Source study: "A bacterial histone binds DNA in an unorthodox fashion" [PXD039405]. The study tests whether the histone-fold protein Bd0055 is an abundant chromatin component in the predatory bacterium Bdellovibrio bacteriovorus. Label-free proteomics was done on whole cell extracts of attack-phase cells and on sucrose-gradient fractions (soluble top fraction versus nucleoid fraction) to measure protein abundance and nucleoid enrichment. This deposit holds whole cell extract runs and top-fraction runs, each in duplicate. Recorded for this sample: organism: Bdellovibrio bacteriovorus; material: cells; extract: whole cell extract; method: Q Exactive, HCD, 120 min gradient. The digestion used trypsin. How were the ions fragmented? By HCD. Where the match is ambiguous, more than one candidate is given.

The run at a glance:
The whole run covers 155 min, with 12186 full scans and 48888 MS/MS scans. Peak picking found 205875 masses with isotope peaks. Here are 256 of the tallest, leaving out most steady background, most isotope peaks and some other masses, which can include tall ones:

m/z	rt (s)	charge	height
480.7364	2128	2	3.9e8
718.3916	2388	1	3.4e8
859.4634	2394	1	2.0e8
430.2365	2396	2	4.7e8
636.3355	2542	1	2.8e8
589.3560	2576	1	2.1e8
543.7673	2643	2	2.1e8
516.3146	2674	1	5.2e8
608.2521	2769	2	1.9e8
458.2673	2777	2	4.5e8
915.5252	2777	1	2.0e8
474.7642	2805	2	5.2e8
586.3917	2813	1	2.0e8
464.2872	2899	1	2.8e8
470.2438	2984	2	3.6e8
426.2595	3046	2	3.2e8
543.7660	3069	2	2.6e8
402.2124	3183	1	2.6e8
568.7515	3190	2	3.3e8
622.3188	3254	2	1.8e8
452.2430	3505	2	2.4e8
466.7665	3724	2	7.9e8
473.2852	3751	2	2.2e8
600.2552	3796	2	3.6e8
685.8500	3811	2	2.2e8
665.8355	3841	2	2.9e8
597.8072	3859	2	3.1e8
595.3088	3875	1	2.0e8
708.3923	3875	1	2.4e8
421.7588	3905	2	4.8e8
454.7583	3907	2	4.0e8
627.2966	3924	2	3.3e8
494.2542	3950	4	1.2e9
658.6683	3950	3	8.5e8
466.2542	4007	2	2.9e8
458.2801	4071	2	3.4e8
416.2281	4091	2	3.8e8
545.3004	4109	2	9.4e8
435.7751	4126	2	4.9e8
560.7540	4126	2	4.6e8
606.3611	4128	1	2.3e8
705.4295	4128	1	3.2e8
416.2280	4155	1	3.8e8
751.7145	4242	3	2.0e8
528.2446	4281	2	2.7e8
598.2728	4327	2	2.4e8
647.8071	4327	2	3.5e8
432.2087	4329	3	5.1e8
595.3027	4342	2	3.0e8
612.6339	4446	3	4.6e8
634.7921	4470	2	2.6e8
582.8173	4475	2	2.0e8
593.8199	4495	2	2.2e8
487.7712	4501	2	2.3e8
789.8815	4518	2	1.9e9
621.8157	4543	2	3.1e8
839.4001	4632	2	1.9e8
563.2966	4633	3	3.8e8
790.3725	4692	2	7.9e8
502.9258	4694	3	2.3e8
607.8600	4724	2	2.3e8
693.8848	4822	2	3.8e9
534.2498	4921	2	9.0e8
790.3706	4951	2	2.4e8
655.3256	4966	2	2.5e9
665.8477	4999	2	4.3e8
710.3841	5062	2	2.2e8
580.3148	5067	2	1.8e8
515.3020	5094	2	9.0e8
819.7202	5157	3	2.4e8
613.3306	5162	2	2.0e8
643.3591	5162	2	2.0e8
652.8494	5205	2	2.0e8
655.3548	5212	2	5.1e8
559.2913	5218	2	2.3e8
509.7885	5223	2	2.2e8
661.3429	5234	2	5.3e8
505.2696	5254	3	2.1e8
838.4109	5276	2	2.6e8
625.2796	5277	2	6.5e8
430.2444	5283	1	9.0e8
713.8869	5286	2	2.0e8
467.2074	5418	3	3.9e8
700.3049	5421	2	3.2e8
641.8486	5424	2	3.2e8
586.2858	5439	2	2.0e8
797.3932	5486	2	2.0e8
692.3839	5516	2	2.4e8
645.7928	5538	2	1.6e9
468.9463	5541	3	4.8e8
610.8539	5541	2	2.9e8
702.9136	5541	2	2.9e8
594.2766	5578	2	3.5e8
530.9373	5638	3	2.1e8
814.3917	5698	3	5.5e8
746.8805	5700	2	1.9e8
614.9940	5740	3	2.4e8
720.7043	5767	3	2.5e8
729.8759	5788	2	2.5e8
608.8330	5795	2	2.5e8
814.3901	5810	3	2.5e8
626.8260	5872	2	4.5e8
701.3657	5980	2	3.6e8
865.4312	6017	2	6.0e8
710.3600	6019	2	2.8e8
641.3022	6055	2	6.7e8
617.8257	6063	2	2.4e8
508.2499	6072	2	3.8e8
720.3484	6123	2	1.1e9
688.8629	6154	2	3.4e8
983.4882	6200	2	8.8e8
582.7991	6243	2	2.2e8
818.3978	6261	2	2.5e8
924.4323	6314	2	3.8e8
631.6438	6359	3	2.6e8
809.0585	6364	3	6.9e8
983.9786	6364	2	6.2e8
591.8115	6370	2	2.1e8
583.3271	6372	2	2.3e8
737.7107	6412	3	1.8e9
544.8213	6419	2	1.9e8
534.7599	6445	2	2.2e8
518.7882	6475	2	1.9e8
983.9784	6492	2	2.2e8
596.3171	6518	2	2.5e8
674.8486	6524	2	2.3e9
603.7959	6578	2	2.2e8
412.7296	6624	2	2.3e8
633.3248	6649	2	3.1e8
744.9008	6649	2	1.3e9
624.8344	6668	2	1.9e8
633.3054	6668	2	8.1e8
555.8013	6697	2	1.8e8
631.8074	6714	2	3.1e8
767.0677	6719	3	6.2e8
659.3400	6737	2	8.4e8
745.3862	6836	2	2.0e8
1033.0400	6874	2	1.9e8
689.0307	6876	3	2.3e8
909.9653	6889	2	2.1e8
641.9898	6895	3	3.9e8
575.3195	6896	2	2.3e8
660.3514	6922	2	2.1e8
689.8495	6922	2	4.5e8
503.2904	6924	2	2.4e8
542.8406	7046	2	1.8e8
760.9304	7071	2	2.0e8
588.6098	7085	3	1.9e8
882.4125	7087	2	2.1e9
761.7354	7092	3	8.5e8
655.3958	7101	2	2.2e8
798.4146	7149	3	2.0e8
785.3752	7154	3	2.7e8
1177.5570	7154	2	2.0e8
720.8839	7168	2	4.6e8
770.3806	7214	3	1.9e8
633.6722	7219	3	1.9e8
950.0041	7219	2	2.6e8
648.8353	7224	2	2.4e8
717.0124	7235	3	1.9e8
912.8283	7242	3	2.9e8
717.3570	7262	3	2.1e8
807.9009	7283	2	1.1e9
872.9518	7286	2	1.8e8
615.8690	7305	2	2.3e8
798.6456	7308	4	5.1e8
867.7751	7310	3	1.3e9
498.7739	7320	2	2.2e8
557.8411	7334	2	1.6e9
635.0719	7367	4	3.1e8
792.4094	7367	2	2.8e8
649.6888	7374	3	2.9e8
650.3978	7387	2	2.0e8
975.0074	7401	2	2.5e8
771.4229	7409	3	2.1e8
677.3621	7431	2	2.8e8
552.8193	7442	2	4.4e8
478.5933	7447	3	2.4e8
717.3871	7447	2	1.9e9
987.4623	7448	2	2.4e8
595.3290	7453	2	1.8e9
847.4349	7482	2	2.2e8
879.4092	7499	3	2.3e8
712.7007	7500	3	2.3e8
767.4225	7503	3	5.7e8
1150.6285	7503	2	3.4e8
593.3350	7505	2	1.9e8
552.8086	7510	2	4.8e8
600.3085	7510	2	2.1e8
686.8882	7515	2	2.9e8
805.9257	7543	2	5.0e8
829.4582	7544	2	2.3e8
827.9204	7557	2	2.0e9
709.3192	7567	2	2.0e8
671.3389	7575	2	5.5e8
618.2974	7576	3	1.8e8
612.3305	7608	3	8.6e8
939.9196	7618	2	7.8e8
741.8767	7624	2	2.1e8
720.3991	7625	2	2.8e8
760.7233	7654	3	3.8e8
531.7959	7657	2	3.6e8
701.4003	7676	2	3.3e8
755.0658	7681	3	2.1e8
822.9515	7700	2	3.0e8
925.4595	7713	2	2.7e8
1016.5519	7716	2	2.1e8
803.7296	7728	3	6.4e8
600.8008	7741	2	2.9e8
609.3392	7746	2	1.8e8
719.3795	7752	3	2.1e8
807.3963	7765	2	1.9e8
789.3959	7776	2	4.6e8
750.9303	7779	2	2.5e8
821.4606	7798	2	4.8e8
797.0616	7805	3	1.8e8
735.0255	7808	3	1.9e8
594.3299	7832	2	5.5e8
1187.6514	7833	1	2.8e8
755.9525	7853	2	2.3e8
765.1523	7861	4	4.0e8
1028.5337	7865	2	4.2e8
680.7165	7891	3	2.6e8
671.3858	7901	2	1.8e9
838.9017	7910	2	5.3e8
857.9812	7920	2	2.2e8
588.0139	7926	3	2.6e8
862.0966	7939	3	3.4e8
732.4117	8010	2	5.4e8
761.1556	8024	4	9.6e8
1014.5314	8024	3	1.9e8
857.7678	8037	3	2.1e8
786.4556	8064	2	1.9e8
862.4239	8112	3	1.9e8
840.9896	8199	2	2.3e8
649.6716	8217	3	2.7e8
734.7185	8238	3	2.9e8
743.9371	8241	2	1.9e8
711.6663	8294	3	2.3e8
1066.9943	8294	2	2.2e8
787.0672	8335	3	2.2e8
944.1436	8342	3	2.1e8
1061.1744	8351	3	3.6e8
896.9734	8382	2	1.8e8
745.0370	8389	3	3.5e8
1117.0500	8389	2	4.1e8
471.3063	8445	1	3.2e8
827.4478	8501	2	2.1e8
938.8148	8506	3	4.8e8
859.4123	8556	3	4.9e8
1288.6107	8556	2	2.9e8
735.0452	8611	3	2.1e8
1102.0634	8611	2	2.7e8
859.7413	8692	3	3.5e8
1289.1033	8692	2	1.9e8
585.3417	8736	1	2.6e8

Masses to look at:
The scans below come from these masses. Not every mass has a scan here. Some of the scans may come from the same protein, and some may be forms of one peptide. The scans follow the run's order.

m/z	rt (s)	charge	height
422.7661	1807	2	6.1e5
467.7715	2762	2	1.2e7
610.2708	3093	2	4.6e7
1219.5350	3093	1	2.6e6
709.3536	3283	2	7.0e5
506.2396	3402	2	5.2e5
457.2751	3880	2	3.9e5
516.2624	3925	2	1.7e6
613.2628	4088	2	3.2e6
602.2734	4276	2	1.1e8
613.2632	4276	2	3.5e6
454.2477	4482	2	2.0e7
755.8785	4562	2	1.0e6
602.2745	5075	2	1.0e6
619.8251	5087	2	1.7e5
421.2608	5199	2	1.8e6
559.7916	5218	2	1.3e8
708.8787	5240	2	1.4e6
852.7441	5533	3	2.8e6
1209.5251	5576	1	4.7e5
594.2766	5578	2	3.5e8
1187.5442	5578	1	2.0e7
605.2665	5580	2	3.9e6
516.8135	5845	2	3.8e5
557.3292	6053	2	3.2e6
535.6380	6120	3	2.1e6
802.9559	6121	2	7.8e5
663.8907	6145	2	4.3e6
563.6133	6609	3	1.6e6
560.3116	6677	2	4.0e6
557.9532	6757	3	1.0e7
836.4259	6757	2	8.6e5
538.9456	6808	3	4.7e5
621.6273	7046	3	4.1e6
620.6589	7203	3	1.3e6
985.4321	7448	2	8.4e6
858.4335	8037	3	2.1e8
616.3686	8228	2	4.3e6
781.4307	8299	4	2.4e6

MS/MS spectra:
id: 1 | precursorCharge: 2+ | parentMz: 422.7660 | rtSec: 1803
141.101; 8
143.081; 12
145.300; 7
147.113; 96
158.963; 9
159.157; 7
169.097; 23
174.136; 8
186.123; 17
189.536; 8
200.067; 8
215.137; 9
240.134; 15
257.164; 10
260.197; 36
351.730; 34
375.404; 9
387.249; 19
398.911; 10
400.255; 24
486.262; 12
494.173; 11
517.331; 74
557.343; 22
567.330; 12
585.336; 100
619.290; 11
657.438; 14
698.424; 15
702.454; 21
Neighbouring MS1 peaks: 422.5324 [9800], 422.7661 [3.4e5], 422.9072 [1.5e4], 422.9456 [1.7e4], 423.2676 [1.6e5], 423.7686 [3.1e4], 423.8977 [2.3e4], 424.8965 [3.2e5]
Best match: KGAGSAILK - 0.40
Fragment assignments: 147.113 y1, 169.097 b2-NH3, 186.123 b2, 240.134 b3-NH3, 257.164 b3, 260.197 y2, 557.343 a7, 567.330 b7-H2O, 585.336 b7, 698.424 b8

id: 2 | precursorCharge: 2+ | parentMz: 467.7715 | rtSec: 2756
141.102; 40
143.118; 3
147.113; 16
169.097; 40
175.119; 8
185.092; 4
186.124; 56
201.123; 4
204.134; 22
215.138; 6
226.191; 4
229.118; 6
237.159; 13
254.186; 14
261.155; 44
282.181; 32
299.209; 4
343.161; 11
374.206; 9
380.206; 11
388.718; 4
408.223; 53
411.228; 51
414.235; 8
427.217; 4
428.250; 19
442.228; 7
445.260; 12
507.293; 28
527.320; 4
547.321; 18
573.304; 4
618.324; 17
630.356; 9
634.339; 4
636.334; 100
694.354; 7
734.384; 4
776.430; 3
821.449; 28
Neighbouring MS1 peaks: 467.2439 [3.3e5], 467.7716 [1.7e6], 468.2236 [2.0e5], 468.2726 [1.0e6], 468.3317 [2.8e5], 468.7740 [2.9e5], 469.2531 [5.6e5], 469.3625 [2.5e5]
Best match: LK[+57.0215]EVFGGK - 0.75
Fragment assignments: 147.113 y1, 186.124 y2-H2O, 201.123 internal-EV-CO, 204.134 y2, 229.118 internal-EV, 261.155 y3, 282.181 b2-NH3, 299.209 b2, 408.223 y4, 411.228 y7++, 414.235 internal-K[+57.0215]EV, 428.250 b3, 507.293 y5, 527.320 b4, 618.324 y6-H2O, 636.334 y6, 821.449 y7

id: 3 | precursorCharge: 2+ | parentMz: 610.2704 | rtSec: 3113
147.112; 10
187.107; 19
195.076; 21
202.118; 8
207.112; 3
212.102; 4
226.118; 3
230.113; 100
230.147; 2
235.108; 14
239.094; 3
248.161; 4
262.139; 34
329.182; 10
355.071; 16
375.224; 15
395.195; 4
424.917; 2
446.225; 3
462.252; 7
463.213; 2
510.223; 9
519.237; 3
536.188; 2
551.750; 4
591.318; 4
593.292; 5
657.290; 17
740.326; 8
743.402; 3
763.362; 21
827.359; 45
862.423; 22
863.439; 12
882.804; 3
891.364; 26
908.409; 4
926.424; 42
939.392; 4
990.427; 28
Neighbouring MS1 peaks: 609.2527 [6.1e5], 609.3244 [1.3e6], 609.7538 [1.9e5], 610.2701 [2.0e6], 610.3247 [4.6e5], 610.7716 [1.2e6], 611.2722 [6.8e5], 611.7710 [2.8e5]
Best match: TQVSM[+15.9949]FDM[+15.9949]TK - 0.99
Fragment assignments: 147.112 y1, 187.107 internal-VS, 202.118 a2, 212.102 b2-H2O, 230.113 b2, 230.147 y2-H2O, 248.161 y2, 329.182 b3, 395.195 y3, 446.225 y4-CH4SO, 510.223 y4, 593.292 y5-CH4SO, 657.290 y5, 740.326 y6-CH4SO, 827.359 y7-CH4SO, 891.364 y7, 926.424 y8-CH4SO, 990.427 y8

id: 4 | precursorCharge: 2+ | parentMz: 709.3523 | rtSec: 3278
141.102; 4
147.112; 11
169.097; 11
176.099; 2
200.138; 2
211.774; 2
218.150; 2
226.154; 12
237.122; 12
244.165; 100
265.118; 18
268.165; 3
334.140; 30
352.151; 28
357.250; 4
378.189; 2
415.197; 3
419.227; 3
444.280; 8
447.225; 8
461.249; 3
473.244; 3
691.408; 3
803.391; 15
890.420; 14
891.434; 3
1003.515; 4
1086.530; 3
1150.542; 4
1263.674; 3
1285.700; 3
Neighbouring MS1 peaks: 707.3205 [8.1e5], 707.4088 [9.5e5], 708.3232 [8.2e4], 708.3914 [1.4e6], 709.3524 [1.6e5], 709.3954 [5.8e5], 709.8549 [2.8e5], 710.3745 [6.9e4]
Best match: PAVM[+15.9949]LSPSEQSQK - 0.99
Fragment assignments: 141.102 a2, 147.112 y1, 169.097 b2, 268.165 b3, 415.197 b4, 447.225 internal-VM[+15.9949]LS, 473.244 y4-NH3, 803.391 y7, 890.420 y8, 1003.515 y9, 1150.542 y10

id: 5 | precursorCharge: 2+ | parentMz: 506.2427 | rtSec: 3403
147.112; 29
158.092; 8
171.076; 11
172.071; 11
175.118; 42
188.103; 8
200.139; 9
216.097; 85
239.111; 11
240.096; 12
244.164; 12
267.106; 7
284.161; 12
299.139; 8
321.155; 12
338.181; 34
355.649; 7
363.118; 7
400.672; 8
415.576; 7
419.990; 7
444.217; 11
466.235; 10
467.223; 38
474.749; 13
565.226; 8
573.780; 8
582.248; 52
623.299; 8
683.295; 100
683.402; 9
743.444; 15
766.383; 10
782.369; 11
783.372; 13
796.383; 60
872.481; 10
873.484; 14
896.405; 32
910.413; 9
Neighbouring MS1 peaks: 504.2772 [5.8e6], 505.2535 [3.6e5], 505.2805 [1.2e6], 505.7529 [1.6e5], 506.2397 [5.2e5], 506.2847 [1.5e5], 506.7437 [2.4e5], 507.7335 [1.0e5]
Best match: TNITDEYR - 0.99
Fragment assignments: 158.092 y1-NH3, 175.118 y1, 188.103 a2, 216.097 b2, 321.155 y2-NH3, 338.181 y2, 467.223 y3, 565.226 y4-NH3, 582.248 y4, 683.295 y5, 796.383 y6

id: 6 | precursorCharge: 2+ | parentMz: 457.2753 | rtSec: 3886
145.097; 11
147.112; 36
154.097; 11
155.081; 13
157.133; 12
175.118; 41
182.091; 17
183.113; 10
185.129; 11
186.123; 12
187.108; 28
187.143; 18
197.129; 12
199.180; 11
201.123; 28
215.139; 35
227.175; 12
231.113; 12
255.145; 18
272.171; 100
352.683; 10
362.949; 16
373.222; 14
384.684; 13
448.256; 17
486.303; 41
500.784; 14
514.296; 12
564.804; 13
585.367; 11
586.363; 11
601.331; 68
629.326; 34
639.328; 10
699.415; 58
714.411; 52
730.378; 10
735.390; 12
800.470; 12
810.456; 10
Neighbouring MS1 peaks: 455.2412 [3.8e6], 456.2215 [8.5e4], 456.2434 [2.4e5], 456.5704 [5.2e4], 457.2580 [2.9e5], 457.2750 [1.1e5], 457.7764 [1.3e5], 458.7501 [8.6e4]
Best match: LTNVLTPR - 0.99
Fragment assignments: 175.118 y1, 187.143 a2, 197.129 b2-H2O, 215.139 b2, 255.145 y2-NH3, 272.171 y2, 373.222 y3, 486.303 y4, 585.367 y5, 699.415 y6, 800.470 y7

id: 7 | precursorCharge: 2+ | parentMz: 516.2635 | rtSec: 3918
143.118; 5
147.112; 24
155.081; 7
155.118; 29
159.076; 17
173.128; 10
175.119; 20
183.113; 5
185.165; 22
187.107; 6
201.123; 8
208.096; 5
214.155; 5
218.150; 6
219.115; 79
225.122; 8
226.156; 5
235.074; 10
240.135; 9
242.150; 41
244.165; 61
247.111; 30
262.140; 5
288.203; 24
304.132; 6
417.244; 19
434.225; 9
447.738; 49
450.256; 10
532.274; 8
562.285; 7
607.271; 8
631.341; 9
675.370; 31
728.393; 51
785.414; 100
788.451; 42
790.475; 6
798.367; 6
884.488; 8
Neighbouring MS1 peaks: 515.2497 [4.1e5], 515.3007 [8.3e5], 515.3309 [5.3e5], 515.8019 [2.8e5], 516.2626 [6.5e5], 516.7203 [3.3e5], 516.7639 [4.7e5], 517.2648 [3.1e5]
Best match: M[+15.9949]VGPVDEIR - 0.99
Fragment assignments: 155.081 internal-GP, 175.119 y1, 183.113 b2-CH4SO, 219.115 a2, 240.135 b3-CH4SO, 247.111 b2, 288.203 y2, 304.132 b3, 417.244 y3, 532.274 y4, 631.341 y5, 728.393 y6, 785.414 y7, 884.488 y8
Probable co-eluting peptide: IQILQSEAK [z=2] - 147.112 y1, 218.150 y2, 242.150 b2, 434.225 y4, 562.285 y5, 675.370 y6, 788.451 y7

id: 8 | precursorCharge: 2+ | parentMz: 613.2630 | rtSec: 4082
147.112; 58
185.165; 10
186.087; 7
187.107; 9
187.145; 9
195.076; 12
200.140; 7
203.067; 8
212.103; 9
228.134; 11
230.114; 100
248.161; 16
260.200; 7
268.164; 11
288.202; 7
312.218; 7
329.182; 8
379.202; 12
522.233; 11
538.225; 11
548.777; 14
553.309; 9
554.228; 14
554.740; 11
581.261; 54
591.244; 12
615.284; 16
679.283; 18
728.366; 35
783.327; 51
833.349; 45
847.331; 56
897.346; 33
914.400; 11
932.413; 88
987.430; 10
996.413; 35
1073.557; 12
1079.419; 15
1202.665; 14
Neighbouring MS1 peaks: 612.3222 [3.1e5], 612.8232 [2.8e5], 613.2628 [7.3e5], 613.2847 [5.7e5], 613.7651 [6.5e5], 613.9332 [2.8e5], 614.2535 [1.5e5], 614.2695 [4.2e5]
Relative to scan 3, the neutral mass is about 5.99 Da heavier. Shared peaks include that scan's b2, b3, y1 and y2. Moved by the same mass: that scan's y7 to 897.346, y8 to 996.413.
Best match: TQVSM[+15.9949]FDMTK and a sodium ion in place of a proton (+21.982 Da), position not fixed by the fragments - 0.75; TQVSMFDM[+15.9949]TK and a sodium ion in place of a proton (+21.982 Da), position not fixed by the fragments - 0.10
These differ only in where the modification sits.
Fragment assignments (top candidate): 147.112 y1, 187.107 internal-VS, 200.140 internal-QV-CO, 212.103 b2-H2O, 228.134 internal-QV, 230.114 b2, 248.161 y2, 329.182 b3, 379.202 y3, 554.228 y9-NH3++, 581.261 parent-CH4SO++, 783.327 b7-CH4SO, 833.349 y7-CH4SO, 847.331 b7, 897.346 y7, 932.413 y8-CH4SO, 996.413 y8, 1079.419 b9

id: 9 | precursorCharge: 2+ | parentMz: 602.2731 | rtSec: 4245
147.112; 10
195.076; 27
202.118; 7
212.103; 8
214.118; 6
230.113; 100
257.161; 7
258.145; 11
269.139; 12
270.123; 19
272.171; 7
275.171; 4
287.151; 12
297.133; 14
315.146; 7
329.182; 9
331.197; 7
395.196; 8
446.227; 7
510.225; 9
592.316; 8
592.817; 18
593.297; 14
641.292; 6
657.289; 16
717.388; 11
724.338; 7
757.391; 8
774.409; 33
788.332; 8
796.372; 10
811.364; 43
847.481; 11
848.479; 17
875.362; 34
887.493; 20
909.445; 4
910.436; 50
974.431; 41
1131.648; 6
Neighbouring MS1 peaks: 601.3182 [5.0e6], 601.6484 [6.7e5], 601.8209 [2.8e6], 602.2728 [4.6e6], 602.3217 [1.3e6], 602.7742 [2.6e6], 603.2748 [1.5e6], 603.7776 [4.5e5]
Relative to scan 3, this peptide measures about 15.99 Da lighter. The peaks in common include that scan's b2, b3, y1, y3, y4 and y5. Moved by the same mass: that scan's y7 to 875.362, y8 to 974.431.
Best match: TQVSMFDM[+15.9949]TK - 0.99
Fragment assignments: 147.112 y1, 202.118 a2, 212.103 b2-H2O, 230.113 b2, 329.182 b3, 331.197 y3-CH4SO, 395.196 y3, 446.227 y4-CH4SO, 510.225 y4, 657.289 y5, 788.332 y6, 811.364 y7-CH4SO, 875.362 y7, 910.436 y8-CH4SO, 974.431 y8

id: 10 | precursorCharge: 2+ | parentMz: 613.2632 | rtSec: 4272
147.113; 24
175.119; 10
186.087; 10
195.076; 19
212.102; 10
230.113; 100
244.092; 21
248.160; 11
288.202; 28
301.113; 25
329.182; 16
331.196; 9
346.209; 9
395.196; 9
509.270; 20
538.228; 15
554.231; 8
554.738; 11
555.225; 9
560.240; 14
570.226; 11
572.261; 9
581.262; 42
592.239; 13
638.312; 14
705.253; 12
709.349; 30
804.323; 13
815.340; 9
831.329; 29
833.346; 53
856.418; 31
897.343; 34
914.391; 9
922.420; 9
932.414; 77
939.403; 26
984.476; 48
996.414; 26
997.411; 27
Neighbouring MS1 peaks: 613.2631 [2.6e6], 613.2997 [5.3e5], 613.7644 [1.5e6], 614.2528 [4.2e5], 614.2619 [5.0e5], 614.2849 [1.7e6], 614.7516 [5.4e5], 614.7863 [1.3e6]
Compared with scan 3, this peptide measures about 5.99 Da heavier. Recurring here: that scan's b2, b3, y1, y2 and y3. Moved by the same mass: that scan's y7 to 897.343, y8 to 996.414.
Best match: TQVSMFDM[+15.9949]TK and a sodium ion in place of a proton (+21.982 Da), position not fixed by the fragments - 0.85
Fragment assignments: 147.113 y1, 212.102 b2-H2O, 230.113 b2, 248.160 y2, 329.182 b3, 331.196 y3-CH4SO, 395.196 y3, 554.231 y9-NH3++, 581.262 parent-CH4SO++, 831.329 b7, 833.346 y7-CH4SO, 897.343 y7, 932.414 y8-CH4SO, 996.414 y8, 997.411 y8 isotope

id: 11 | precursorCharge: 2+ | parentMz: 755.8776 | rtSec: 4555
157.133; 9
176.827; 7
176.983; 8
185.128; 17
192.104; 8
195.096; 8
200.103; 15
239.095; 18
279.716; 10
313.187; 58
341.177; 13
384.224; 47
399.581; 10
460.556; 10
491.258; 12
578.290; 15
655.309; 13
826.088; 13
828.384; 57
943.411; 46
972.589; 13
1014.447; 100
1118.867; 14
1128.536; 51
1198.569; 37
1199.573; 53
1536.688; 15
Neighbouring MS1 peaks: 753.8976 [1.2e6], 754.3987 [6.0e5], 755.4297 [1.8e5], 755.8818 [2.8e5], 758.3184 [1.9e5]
Best match: ALQAIADSYSSTQR - 0.99
Fragment assignments: 157.133 a2, 185.128 b2, 200.103 internal-QA, 313.187 b3, 384.224 b4, 491.258 y4, 578.290 y5, 655.309 y12-NH3++, 828.384 y7, 943.411 y8, 1014.447 y9, 1198.569 y11, 1199.573 y11 isotope

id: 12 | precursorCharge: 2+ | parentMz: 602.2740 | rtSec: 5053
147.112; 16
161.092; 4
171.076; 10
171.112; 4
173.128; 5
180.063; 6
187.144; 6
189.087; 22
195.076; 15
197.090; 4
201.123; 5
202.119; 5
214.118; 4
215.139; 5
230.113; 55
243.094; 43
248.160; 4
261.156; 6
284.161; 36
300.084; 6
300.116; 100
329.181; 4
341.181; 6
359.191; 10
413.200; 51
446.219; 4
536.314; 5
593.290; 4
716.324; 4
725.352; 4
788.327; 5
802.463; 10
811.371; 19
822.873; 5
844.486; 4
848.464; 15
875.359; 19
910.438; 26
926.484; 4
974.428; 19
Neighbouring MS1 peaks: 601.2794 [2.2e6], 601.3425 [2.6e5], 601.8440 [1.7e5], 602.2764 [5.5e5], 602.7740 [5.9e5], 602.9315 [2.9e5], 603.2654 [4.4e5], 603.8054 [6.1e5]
The same precursor as scan 9, but 13 min later. A modification may sit on another residue here, which would move the fragments between the two sites. Recurring here: that scan's b2, b3, y1, y6, y7 and y8.
Best match: TQVSM[+15.9949]FDMTK - 0.60; TQVSMFDM[+15.9949]TK - 0.40
These differ only in where the modification sits.
Fragment assignments (top candidate): 147.112 y1, 202.119 a2, 230.113 b2, 248.160 y2, 329.181 b3, 788.327 y6, 875.359 y7, 974.428 y8

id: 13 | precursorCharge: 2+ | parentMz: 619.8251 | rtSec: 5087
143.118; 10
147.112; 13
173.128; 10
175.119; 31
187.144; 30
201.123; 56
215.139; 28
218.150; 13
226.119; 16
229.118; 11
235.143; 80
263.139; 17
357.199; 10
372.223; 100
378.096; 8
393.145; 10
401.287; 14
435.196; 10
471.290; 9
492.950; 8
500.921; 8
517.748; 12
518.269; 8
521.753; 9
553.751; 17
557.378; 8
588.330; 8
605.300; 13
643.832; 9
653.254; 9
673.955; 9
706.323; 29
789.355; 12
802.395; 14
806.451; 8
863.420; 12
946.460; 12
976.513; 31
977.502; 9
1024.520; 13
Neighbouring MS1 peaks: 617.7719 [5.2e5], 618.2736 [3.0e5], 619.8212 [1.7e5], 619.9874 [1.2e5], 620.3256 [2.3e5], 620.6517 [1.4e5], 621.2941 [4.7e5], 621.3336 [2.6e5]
Best match: YVLNYDVPQK - 0.98
Fragment assignments: 147.112 y1, 235.143 a2, 263.139 b2, 372.223 y3, 471.290 y4, 863.420 y7, 946.460 b8-H2O, 976.513 y8

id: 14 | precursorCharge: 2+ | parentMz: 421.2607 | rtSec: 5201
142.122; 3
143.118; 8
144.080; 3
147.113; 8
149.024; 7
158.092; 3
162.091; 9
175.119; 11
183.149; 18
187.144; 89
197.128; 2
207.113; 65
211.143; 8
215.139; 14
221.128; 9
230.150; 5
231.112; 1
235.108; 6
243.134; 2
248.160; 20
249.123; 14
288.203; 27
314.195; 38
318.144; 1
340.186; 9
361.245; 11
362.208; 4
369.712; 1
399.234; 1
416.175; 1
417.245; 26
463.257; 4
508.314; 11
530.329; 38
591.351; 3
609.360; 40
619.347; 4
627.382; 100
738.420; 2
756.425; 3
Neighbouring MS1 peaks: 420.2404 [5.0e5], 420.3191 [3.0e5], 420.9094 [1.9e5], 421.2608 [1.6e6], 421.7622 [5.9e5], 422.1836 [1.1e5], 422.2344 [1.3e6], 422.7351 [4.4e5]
Best match: TLPLEIR - 0.70; TIPLEIR - 0.25
These differ only by I and L, which have the same mass.
Fragment assignments (top candidate): 158.092 y1-NH3, 175.119 y1, 183.149 internal-LP-CO, 187.144 a2, 197.128 b2-H2O, 211.143 internal-LP, 215.139 b2, 243.134 internal-LE, 288.203 y2, 314.195 y5++, 340.186 internal-PLE, 399.234 y3-H2O, 417.245 y3, 530.329 y4, 627.382 y5
Probable co-eluting peptide: SFTFITK [z=2] - 147.113 y1, 235.108 b2, 248.160 y2, 361.245 y3, 508.314 y4, 609.360 y5, 756.425 y6

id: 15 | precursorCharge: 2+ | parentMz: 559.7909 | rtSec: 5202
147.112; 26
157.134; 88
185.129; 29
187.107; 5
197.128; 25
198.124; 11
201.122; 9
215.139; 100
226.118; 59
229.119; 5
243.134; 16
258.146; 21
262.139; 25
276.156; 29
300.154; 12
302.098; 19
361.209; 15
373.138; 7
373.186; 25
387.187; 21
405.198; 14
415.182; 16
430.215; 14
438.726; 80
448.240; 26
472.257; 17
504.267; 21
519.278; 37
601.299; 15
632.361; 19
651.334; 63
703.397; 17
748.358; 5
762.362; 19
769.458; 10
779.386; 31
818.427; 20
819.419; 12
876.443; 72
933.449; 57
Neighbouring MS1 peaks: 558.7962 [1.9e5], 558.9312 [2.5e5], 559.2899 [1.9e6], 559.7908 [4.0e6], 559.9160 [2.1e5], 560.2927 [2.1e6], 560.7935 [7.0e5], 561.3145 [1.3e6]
Best match: ELPQFVEEK - 0.99
Fragment assignments: 147.112 y1, 198.124 internal-PQ-CO, 201.122 internal-VE-CO, 215.139 a2, 226.118 internal-PQ, 229.119 internal-VE, 243.134 b2, 258.146 y2-H2O, 276.156 y2, 373.186 internal-PQF, 387.187 y3-H2O, 405.198 y3, 430.215 y7-NH3++, 438.726 y7++, 472.257 internal-PQFV, 504.267 y4, 601.299 internal-PQFVE, 651.334 y5, 762.362 y6-NH3, 779.386 y6, 876.443 y7

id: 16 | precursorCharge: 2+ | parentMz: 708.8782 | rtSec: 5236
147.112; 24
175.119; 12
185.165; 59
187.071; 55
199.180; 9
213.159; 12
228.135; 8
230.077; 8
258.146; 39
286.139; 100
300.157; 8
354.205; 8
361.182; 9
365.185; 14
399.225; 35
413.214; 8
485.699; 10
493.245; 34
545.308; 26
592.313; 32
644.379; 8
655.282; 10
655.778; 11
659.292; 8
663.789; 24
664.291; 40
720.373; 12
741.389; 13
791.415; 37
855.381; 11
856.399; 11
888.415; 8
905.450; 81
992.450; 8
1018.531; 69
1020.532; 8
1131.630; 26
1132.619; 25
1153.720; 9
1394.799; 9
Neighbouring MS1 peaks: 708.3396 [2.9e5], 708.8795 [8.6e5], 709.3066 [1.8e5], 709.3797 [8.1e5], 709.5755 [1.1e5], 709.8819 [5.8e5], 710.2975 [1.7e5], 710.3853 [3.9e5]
Best match: GEVLLNAQVQSMK - 0.99
Fragment assignments: 147.112 y1, 185.165 internal-VL-CO, 187.071 b2, 213.159 internal-VL, 228.135 internal-LN, 258.146 a3, 286.139 b3, 365.185 y3, 399.225 b4, 413.214 internal-NAQV, 493.245 y4, 592.313 y5, 720.373 y6, 791.415 y7, 888.415 y8-NH3, 905.450 y8, 1018.531 y9, 1131.630 y10

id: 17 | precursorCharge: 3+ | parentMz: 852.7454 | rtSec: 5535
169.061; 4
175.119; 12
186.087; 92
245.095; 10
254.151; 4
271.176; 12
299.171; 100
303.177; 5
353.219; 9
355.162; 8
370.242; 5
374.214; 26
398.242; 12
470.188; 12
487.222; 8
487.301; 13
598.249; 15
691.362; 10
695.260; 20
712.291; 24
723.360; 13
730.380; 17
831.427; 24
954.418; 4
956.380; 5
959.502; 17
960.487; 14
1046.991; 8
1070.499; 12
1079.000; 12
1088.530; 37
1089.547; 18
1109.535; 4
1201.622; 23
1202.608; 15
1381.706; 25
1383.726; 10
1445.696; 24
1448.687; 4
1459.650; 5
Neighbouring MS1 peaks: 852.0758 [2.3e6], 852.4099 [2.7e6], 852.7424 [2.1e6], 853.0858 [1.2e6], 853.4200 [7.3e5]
Best match: no confident match

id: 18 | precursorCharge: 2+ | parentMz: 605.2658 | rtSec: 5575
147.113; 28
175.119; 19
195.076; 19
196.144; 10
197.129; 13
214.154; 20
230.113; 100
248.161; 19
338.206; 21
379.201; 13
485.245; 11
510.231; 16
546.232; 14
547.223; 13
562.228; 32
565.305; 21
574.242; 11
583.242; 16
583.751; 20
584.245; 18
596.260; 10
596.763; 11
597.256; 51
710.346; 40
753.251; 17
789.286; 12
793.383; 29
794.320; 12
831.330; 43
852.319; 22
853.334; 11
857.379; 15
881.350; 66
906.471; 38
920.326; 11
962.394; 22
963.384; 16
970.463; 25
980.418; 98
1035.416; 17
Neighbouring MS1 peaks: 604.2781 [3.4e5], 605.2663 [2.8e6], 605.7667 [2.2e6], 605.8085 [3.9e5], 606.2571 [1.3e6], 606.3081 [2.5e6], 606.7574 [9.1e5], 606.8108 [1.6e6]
Compared with scan 10, this peptide measures about 15.99 Da lighter. The peaks in common include scan 10's b2, b7, y1 and y2. Moved by the same mass: that scan's y3 to 379.201, y7 to 881.350, y8 to 980.418.
Best match: TQVSMFDMTK with a sodium ion in place of a proton (+21.982 Da) (unlocalised) - 0.90
Fragment assignments: 147.113 y1, 230.113 b2, 248.161 y2, 379.201 y3, 546.232 y9-NH3++, 596.260 parent-H2O++, 596.763 parent-H2O++ isotope, 794.320 y6, 831.330 b7, 881.350 y7, 963.384 y8-NH3, 980.418 y8

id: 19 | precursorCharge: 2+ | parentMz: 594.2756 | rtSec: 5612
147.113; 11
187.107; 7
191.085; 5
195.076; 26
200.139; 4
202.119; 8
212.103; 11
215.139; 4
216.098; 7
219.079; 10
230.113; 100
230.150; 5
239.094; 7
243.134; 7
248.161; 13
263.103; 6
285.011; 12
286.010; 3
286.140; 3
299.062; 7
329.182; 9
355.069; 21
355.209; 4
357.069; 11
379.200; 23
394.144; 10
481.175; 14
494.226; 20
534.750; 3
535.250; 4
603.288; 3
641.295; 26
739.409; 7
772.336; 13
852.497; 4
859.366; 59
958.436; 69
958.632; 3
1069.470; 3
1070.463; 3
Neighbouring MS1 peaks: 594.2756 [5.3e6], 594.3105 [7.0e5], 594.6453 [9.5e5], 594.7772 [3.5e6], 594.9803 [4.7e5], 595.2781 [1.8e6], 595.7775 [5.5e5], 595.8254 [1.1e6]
Relative to scan 9, this peptide measures about 15.99 Da lighter. Recurring here: scan 9's b2, b3 and y1. Moved by the same mass: that scan's y3 to 379.200, y4 to 494.226, y5 to 641.295, y6 to 772.336, y7 to 859.366.
Best match: TQVSMFDMTK - 0.99
Fragment assignments: 147.113 y1, 187.107 internal-VS, 191.085 internal-SM-CO, 202.119 a2, 212.103 b2-H2O, 219.079 internal-SM, 230.113 b2, 230.150 y2-H2O, 248.161 y2, 263.103 internal-FD, 329.182 b3, 379.200 y3, 394.144 internal-MFD, 481.175 internal-SMFD, 494.226 y4, 534.750 y9-H2O++, 535.250 y9-H2O++ isotope, 641.295 y5, 772.336 y6, 859.366 y7, 958.436 y8, 1069.470 y9-NH3

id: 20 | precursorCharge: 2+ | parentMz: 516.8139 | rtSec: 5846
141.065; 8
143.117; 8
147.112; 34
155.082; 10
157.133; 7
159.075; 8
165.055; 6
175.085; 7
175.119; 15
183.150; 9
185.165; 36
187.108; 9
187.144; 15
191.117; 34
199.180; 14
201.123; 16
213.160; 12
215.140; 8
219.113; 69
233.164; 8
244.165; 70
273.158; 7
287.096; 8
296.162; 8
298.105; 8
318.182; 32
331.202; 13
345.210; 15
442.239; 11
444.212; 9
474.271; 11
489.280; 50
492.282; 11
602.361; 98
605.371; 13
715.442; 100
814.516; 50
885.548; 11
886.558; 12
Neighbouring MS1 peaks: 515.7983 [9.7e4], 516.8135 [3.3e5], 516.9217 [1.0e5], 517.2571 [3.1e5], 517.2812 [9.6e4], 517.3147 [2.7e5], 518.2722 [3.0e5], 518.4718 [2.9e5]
Best match: FAVIITNVR - 0.99
Fragment assignments: 175.119 y1, 185.165 internal-VI-CO, 187.144 internal-IT-CO, 191.117 a2, 213.160 internal-VI, 215.140 internal-IT, 219.113 b2, 318.182 b3, 489.280 y4, 602.361 y5, 715.442 y6, 814.516 y7, 885.548 y8, 886.558 y8 isotope

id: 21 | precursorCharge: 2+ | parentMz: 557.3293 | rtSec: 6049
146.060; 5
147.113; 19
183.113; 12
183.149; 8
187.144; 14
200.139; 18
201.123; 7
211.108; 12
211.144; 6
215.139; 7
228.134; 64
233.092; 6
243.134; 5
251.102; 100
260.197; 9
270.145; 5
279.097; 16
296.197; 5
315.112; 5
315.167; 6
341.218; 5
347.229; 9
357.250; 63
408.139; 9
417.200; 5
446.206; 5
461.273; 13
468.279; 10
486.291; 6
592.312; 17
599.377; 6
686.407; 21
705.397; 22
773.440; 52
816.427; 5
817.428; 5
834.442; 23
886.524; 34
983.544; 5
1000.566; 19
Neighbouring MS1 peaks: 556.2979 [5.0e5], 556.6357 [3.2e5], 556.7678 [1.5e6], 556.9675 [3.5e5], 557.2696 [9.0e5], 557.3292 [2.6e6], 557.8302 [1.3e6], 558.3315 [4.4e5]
Best match: INISSIEPLK - 0.99
Fragment assignments: 147.113 y1, 183.113 internal-IS-H2O, 183.149 internal-PL-CO, 200.139 a2, 201.123 internal-IS, 211.108 b2-NH3, 211.144 internal-PL, 215.139 internal-IE-CO, 228.134 b2, 243.134 internal-IE, 260.197 y2, 315.167 internal-NIS, 341.218 b3, 357.250 y3, 417.200 internal-SSIE, 468.279 y4-H2O, 486.291 y4, 599.377 y5, 686.407 y6, 773.440 y7, 886.524 y8, 983.544 y9-NH3, 1000.566 y9
Probable co-eluting peptide: DYELMNSIK [z=2] - 279.097 b2, 347.229 y3, 408.139 b3, 461.273 y4, 592.312 y5, 705.397 y6, 834.442 y7

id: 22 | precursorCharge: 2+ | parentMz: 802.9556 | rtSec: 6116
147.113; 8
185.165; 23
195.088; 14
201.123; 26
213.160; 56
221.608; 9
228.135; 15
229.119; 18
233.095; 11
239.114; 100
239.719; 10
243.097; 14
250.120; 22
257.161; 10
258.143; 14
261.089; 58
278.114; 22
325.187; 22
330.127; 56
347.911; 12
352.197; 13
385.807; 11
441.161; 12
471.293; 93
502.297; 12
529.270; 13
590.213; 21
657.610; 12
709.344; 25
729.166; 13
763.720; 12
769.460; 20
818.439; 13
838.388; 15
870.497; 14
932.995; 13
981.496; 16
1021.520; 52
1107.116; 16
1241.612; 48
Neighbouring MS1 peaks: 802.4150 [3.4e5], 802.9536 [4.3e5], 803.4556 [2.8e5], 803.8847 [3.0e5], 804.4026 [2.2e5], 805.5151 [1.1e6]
Best match: THIDELQLALPVQK - 0.90
Fragment assignments: 147.113 y1, 239.114 b2, 257.161 y2-H2O, 258.143 y2-NH3, 325.187 internal-PVQ, 352.197 b3, 471.293 y4, 709.344 b6, 1021.520 b9

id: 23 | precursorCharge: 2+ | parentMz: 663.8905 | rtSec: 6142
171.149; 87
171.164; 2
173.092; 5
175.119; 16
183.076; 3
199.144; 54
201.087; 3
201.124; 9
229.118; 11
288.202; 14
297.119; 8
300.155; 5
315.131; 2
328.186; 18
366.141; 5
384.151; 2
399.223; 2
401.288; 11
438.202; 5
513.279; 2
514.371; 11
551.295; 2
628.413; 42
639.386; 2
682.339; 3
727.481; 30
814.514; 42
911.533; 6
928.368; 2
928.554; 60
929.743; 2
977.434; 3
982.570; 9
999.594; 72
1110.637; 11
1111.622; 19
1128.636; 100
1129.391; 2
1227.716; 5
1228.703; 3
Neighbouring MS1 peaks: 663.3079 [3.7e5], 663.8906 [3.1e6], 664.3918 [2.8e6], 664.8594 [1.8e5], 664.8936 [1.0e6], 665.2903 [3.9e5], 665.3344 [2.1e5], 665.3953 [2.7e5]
Best match: VVEANSVNLILR - 0.99
Fragment assignments: 171.149 a2, 173.092 internal-EA-CO, 175.119 y1, 183.076 internal-EA-H2O, 199.144 b2, 201.087 internal-EA, 201.124 internal-VE-CO, 229.118 internal-VE, 288.202 y2, 297.119 internal-EAN-H2O, 300.155 internal-VEA, 315.131 internal-EAN, 328.186 b3, 399.223 b4, 401.288 y3, 514.371 y4, 628.413 y5, 682.339 b7-NH3, 727.481 y6, 814.514 y7, 911.533 y8-NH3, 928.554 y8, 982.570 y9-NH3, 999.594 y9, 1128.636 y10

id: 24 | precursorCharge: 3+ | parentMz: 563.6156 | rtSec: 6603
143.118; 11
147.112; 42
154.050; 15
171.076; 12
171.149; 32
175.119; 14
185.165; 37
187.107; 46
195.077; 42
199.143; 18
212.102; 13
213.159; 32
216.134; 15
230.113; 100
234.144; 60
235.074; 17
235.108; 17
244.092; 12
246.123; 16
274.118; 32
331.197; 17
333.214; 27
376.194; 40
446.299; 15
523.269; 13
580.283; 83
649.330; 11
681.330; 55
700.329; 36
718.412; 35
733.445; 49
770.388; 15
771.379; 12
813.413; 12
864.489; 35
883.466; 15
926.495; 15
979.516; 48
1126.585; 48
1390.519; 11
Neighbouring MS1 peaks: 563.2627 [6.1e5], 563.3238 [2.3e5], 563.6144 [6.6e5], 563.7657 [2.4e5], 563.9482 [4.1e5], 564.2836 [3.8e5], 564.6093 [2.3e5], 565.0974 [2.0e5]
Best match: TQVSM[+15.9949]FDMTK[+58.0055]LVSK - 0.40
Fragment assignments: 147.112 y1, 212.102 b2-H2O, 216.134 y2-H2O, 230.113 b2, 234.144 y2, 333.214 y3, 446.299 y4, 733.445 y6, 864.489 y7, 979.516 y8, 1126.585 y9

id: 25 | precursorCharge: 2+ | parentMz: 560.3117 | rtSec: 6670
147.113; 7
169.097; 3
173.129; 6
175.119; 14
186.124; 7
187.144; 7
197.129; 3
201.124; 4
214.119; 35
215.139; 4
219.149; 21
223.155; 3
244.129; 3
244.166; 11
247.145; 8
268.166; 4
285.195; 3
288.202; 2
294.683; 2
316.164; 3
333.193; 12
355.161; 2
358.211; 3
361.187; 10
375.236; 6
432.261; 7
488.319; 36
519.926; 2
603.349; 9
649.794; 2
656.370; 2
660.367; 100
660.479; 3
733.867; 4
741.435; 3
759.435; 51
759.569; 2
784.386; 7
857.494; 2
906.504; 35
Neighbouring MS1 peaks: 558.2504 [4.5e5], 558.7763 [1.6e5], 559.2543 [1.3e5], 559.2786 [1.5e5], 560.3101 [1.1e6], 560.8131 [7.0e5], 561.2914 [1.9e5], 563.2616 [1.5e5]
Best match: GGVFVGDLSLR - 0.99
Fragment assignments: 173.129 internal-LS-CO, 175.119 y1, 186.124 a3, 201.124 internal-LS, 214.119 b3, 219.149 internal-VF-CO, 247.145 internal-VF, 288.202 y2, 333.193 a4, 358.211 y3-NH3, 361.187 b4, 375.236 y3, 488.319 y4, 603.349 y5, 660.367 y6, 759.435 y7, 906.504 y8

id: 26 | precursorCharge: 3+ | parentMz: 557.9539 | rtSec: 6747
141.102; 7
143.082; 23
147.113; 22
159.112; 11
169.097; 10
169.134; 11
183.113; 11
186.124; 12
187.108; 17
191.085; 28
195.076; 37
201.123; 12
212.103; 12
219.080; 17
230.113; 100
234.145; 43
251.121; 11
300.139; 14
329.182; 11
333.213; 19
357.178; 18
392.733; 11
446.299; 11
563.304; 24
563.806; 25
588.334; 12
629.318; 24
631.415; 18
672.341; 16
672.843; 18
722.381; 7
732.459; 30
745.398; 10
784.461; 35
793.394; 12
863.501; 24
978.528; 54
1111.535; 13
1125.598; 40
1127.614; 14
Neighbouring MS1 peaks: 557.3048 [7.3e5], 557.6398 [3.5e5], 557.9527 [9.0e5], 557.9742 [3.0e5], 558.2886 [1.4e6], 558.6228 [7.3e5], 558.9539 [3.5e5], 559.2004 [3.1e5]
Compared with scan 19, this peptide measures about 484.30 Da heavier. Shared peaks include that scan's b2, b3 and y1. Moved by the same mass: scan 19's y2 to 732.459 (y6 here), y3 to 863.501 (y7 here), y4 to 978.528 (y8 here), y5 to 1125.598 (y9 here).
Best match: TQVSMFDMTK[+57.0215]LVSK - 0.90
Fragment assignments: 147.113 y1, 159.112 internal-VS-CO, 169.097 internal-VS-H2O, 187.108 internal-VS, 191.085 internal-SM-CO, 212.103 b2-H2O, 219.080 internal-SM, 230.113 b2, 234.145 y2, 329.182 b3, 333.213 y3, 446.299 y4, 563.304 y9++, 563.806 y9++ isotope, 631.415 y5, 672.341 y11++, 672.843 y11++ isotope, 732.459 y6, 863.501 y7, 978.528 y8, 1125.598 y9

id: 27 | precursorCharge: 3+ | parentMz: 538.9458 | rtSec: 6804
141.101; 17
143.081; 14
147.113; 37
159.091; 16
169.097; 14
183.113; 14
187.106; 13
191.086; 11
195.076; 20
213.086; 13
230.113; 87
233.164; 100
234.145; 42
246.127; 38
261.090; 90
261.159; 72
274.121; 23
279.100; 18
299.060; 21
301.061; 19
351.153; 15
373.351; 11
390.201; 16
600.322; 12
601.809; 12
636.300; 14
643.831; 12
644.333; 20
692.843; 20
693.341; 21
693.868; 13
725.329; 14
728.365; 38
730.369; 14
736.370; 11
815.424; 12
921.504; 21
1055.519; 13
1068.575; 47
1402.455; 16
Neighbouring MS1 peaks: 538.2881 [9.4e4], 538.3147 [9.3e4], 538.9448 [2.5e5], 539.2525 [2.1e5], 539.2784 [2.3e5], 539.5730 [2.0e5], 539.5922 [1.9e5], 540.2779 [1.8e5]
Relative to scan 26, the neutral mass is about 57.02 Da lighter. Recurring here: that scan's b2, y1 and y2. Moved by the same mass, divided by the ion's charge: that scan's y8 to 921.504, y9 to 1068.575, y11++ to 643.831.
Best match: TQVSMFDMTKLVSK - 0.99
Fragment assignments: 147.113 y1, 213.086 b2-NH3, 230.113 b2, 234.145 y2, 643.831 y11++, 921.504 y8, 1068.575 y9

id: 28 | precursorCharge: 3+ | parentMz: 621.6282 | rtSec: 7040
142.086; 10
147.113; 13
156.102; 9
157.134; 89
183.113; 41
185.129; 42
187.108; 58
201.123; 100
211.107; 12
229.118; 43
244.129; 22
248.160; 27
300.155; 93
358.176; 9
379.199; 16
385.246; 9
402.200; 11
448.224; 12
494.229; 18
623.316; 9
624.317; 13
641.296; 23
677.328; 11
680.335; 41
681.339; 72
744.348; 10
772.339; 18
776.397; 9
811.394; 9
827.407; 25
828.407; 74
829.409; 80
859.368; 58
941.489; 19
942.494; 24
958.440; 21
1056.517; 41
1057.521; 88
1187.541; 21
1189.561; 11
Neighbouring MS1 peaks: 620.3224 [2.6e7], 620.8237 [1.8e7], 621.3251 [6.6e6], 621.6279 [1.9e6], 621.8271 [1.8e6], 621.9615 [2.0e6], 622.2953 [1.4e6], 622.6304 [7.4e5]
Relative to scan 19, the neutral mass is about 675.33 Da heavier. Shared peaks include scan 19's y1, y2, y3, y4, y5, y6, y7 and y8.
Best match: EVFGGK[+58.0055]TQVSMFDMTK - 0.70
Fragment assignments: 147.113 y1, 201.123 a2, 211.107 b2-H2O, 229.118 b2, 248.160 y2, 358.176 b3-H2O, 379.199 y3, 402.200 internal-GGK[+58.0055]T, 494.229 y4, 641.296 y5, 744.348 y13++, 772.339 y6, 859.368 y7, 958.440 y8, 1187.541 y10

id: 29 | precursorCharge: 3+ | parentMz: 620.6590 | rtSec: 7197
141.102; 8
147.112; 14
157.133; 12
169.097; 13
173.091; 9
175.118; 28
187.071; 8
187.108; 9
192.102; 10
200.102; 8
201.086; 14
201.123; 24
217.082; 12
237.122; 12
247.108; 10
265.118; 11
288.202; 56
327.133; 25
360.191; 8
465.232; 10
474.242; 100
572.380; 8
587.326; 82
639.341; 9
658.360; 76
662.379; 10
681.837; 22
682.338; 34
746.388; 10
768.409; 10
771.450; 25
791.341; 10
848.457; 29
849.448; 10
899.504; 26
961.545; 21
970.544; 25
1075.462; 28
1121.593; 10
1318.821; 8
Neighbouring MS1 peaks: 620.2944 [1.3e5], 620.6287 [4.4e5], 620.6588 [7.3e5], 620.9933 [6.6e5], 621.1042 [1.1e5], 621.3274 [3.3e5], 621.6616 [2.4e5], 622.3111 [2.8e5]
Best match: YTISPDNVAQLAIGNQR - 0.99
Fragment assignments: 175.118 y1, 200.102 internal-AQ, 201.123 internal-IS, 237.122 a2, 247.108 b2-H2O, 265.118 b2, 360.191 b3-H2O, 465.232 b4, 474.242 y4, 587.326 y5, 658.360 y6, 771.450 y7, 899.504 y8, 970.544 y9

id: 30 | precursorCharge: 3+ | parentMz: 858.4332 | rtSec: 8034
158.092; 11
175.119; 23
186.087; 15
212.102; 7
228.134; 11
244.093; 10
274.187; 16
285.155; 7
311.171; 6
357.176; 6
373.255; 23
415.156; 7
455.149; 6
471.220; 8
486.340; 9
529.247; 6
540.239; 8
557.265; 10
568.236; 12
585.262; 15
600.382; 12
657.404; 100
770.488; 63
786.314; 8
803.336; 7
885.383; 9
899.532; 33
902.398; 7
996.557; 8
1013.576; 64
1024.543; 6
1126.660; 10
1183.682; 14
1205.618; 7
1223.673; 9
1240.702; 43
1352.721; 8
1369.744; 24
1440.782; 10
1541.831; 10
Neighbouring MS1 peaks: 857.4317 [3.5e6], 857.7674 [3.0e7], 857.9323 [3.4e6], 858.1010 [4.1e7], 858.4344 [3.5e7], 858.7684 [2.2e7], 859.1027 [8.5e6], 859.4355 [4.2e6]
Best match: no confident match

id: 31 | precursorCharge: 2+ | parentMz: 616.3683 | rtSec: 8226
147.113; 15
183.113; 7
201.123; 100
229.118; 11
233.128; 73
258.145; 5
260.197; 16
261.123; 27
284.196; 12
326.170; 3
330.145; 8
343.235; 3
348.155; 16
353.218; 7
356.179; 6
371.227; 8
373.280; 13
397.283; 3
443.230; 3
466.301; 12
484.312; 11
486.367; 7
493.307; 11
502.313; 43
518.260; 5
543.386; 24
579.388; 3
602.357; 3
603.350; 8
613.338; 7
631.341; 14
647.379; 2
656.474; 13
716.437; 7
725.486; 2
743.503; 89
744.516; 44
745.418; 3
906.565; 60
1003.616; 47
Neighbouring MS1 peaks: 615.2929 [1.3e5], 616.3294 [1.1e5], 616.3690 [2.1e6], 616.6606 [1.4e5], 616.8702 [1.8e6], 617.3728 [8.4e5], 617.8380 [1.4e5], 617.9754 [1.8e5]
Best match: DLPYSLGLLLK - 0.99
Fragment assignments: 147.113 y1, 201.123 a2, 229.118 b2, 233.128 internal-PY-CO, 258.145 internal-SLG, 260.197 y2, 261.123 internal-PY, 284.196 internal-LGL, 326.170 b3, 330.145 internal-PYS-H2O, 348.155 internal-PYS, 371.227 internal-SLGL, 373.280 y3, 397.283 internal-LGLL, 486.367 y4, 493.307 y9-H2O++, 502.313 y9++, 518.260 internal-PYSLG, 543.386 y5, 631.341 internal-PYSLGL, 656.474 y6, 725.486 y7-H2O, 743.503 y7, 906.565 y8, 1003.616 y9

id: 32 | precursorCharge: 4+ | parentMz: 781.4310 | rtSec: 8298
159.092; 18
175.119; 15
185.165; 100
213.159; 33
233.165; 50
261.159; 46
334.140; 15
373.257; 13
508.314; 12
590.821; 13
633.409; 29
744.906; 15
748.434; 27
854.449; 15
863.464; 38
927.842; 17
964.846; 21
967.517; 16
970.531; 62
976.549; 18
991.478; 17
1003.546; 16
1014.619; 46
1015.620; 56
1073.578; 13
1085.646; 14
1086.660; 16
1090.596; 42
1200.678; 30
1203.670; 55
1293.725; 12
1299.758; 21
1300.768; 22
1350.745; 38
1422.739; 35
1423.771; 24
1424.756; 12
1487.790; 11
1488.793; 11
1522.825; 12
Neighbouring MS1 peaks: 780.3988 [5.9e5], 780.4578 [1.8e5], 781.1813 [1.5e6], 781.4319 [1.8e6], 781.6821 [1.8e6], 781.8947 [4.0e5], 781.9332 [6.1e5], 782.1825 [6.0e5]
Best match: IVEALRPGVELNTLEHFLNIDDFLVVR with an M+1 precursor - 0.95
Fragment assignments: 175.119 y1, 185.165 a2, 213.159 b2, 233.165 internal-FL-CO, 261.159 internal-FL, 373.257 y3, 508.314 b5-H2O, 633.409 y5, 748.434 y6, 863.464 y7, 970.531 y25+++, 976.549 y8, 1003.546 y26+++, 1073.578 b19++, 1090.596 y9, 1203.670 y10, 1350.745 y11, 1424.756 b25++, 1487.790 y12, 1488.793 y12 isotope

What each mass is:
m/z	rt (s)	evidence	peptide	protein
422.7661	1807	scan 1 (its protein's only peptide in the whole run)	KGAGSAILK (only a guess)	tRNA-dihydrouridine synthase (Q6MRF1), if the peptide is right (rests on one peptide)
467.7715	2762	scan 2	LK[+57.0215]EVFGGK (uncertain)	DM2 domain-containing protein (Q6MNC2), if the peptide is right
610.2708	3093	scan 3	TQVSM[+15.9949]FDM[+15.9949]TK	DM2 domain-containing protein (Q6MNC2)
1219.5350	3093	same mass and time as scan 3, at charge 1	TQVSM[+15.9949]FDM[+15.9949]TK	DM2 domain-containing protein (Q6MNC2)
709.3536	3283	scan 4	PAVM[+15.9949]LSPSEQSQK	AsmA-like C-terminal domain-containing protein (Q6ML23)
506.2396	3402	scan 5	TNITDEYR	Poxvirus G6 (Q6MHE4)
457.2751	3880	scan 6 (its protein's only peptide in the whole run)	LTNVLTPR	narL (rests on one peptide)
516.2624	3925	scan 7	M[+15.9949]VGPVDEIR	AsmA-like C-terminal domain-containing protein (Q6ML23)
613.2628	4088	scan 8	TQVSM[+15.9949]FDMTK plus a sodium ion in place of a proton (+21.982 Da), site not determined (site uncertain)	DM2 domain-containing protein (Q6MNC2)
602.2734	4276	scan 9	TQVSMFDM[+15.9949]TK	DM2 domain-containing protein (Q6MNC2)
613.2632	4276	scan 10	TQVSMFDM[+15.9949]TK with a sodium ion in place of a proton (+21.982 Da); the site is not settled	DM2 domain-containing protein (Q6MNC2)
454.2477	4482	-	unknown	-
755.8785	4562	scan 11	ALQAIADSYSSTQR	Poxvirus G6 (Q6MHE4)
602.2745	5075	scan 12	TQVSM[+15.9949]FDMTK (site uncertain)	DM2 domain-containing protein (Q6MNC2)
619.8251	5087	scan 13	YVLNYDVPQK	Poxvirus G6 (Q6MHE4)
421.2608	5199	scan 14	TLPLEIR (I or L uncertain)	AsmA-like C-terminal domain-containing protein (Q6ML23)
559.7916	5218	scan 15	ELPQFVEEK	AsmA-like C-terminal domain-containing protein (Q6ML23)
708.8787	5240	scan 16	GEVLLNAQVQSMK	AsmA-like C-terminal domain-containing protein (Q6ML23)
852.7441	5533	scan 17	unknown	-
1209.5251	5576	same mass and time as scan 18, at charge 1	TQVSMFDMTK + a sodium ion in place of a proton (+21.982 Da) (site open)	DM2 domain-containing protein (Q6MNC2)
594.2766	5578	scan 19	TQVSMFDMTK	DM2 domain-containing protein (Q6MNC2)
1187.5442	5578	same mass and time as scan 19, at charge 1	TQVSMFDMTK	DM2 domain-containing protein (Q6MNC2)
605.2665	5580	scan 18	TQVSMFDMTK with a sodium ion in place of a proton (+21.982 Da) (unlocalised)	DM2 domain-containing protein (Q6MNC2)
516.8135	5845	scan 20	FAVIITNVR	AsmA-like C-terminal domain-containing protein (Q6ML23)
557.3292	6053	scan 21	INISSIEPLK	AsmA-like C-terminal domain-containing protein (Q6ML23)
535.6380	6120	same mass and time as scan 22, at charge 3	THIDELQLALPVQK	AsmA-like C-terminal domain-containing protein (Q6ML23)
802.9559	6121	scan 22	THIDELQLALPVQK	AsmA-like C-terminal domain-containing protein (Q6ML23)
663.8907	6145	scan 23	VVEANSVNLILR	AsmA-like C-terminal domain-containing protein (Q6ML23)
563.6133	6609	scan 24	TQVSM[+15.9949]FDMTK[+58.0055]LVSK (only a guess)	DM2 domain-containing protein (Q6MNC2), if the peptide is right
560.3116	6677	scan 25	GGVFVGDLSLR	AsmA-like C-terminal domain-containing protein (Q6ML23)
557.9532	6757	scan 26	TQVSMFDMTK[+57.0215]LVSK	DM2 domain-containing protein (Q6MNC2)
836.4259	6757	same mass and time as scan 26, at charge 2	TQVSMFDMTK[+57.0215]LVSK	DM2 domain-containing protein (Q6MNC2)
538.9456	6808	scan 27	TQVSMFDMTKLVSK	DM2 domain-containing protein (Q6MNC2)
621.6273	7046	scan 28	EVFGGK[+58.0055]TQVSMFDMTK (uncertain)	DM2 domain-containing protein (Q6MNC2), if the peptide is right
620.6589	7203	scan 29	YTISPDNVAQLAIGNQR	Poxvirus G6 (Q6MHE4)
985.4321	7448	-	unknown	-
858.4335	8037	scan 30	unknown	-
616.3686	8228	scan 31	DLPYSLGLLLK	Poxvirus G6 (Q6MHE4)
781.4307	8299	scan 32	IVEALRPGVELNTLEHFLNIDDFLVVR with an M+1 precursor	Poxvirus G6 (Q6MHE4)

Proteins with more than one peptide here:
- Scans 3, 8, 9, 10, 12, 18, 19, 26 and 27: 2 peptides of DM2 domain-containing protein (Bd1337, Q6MNC2). These scans cover residues 124-137 of its 140 residues. Scans 2, 24 and 28 may belong here too.
- Scans 4, 7, 14, 15, 16, 20, 21, 22, 23 and 25: 10 peptides of AsmA-like C-terminal domain-containing protein (Bd2199, Q6ML23). These scans cover residues 79-87, 123-134, 155-167, 311-326, 342-351, 447-457, 469-482, 537-549 and 640-648 of its 651 residues.
- Scans 5, 11, 13, 29, 31 and 32: 6 peptides of Poxvirus G6 (Bd3605, Q6MHE4). These scans cover residues 185-194, 196-209, 381-407, 411-418, 469-485 and 502-512 of its 527 residues.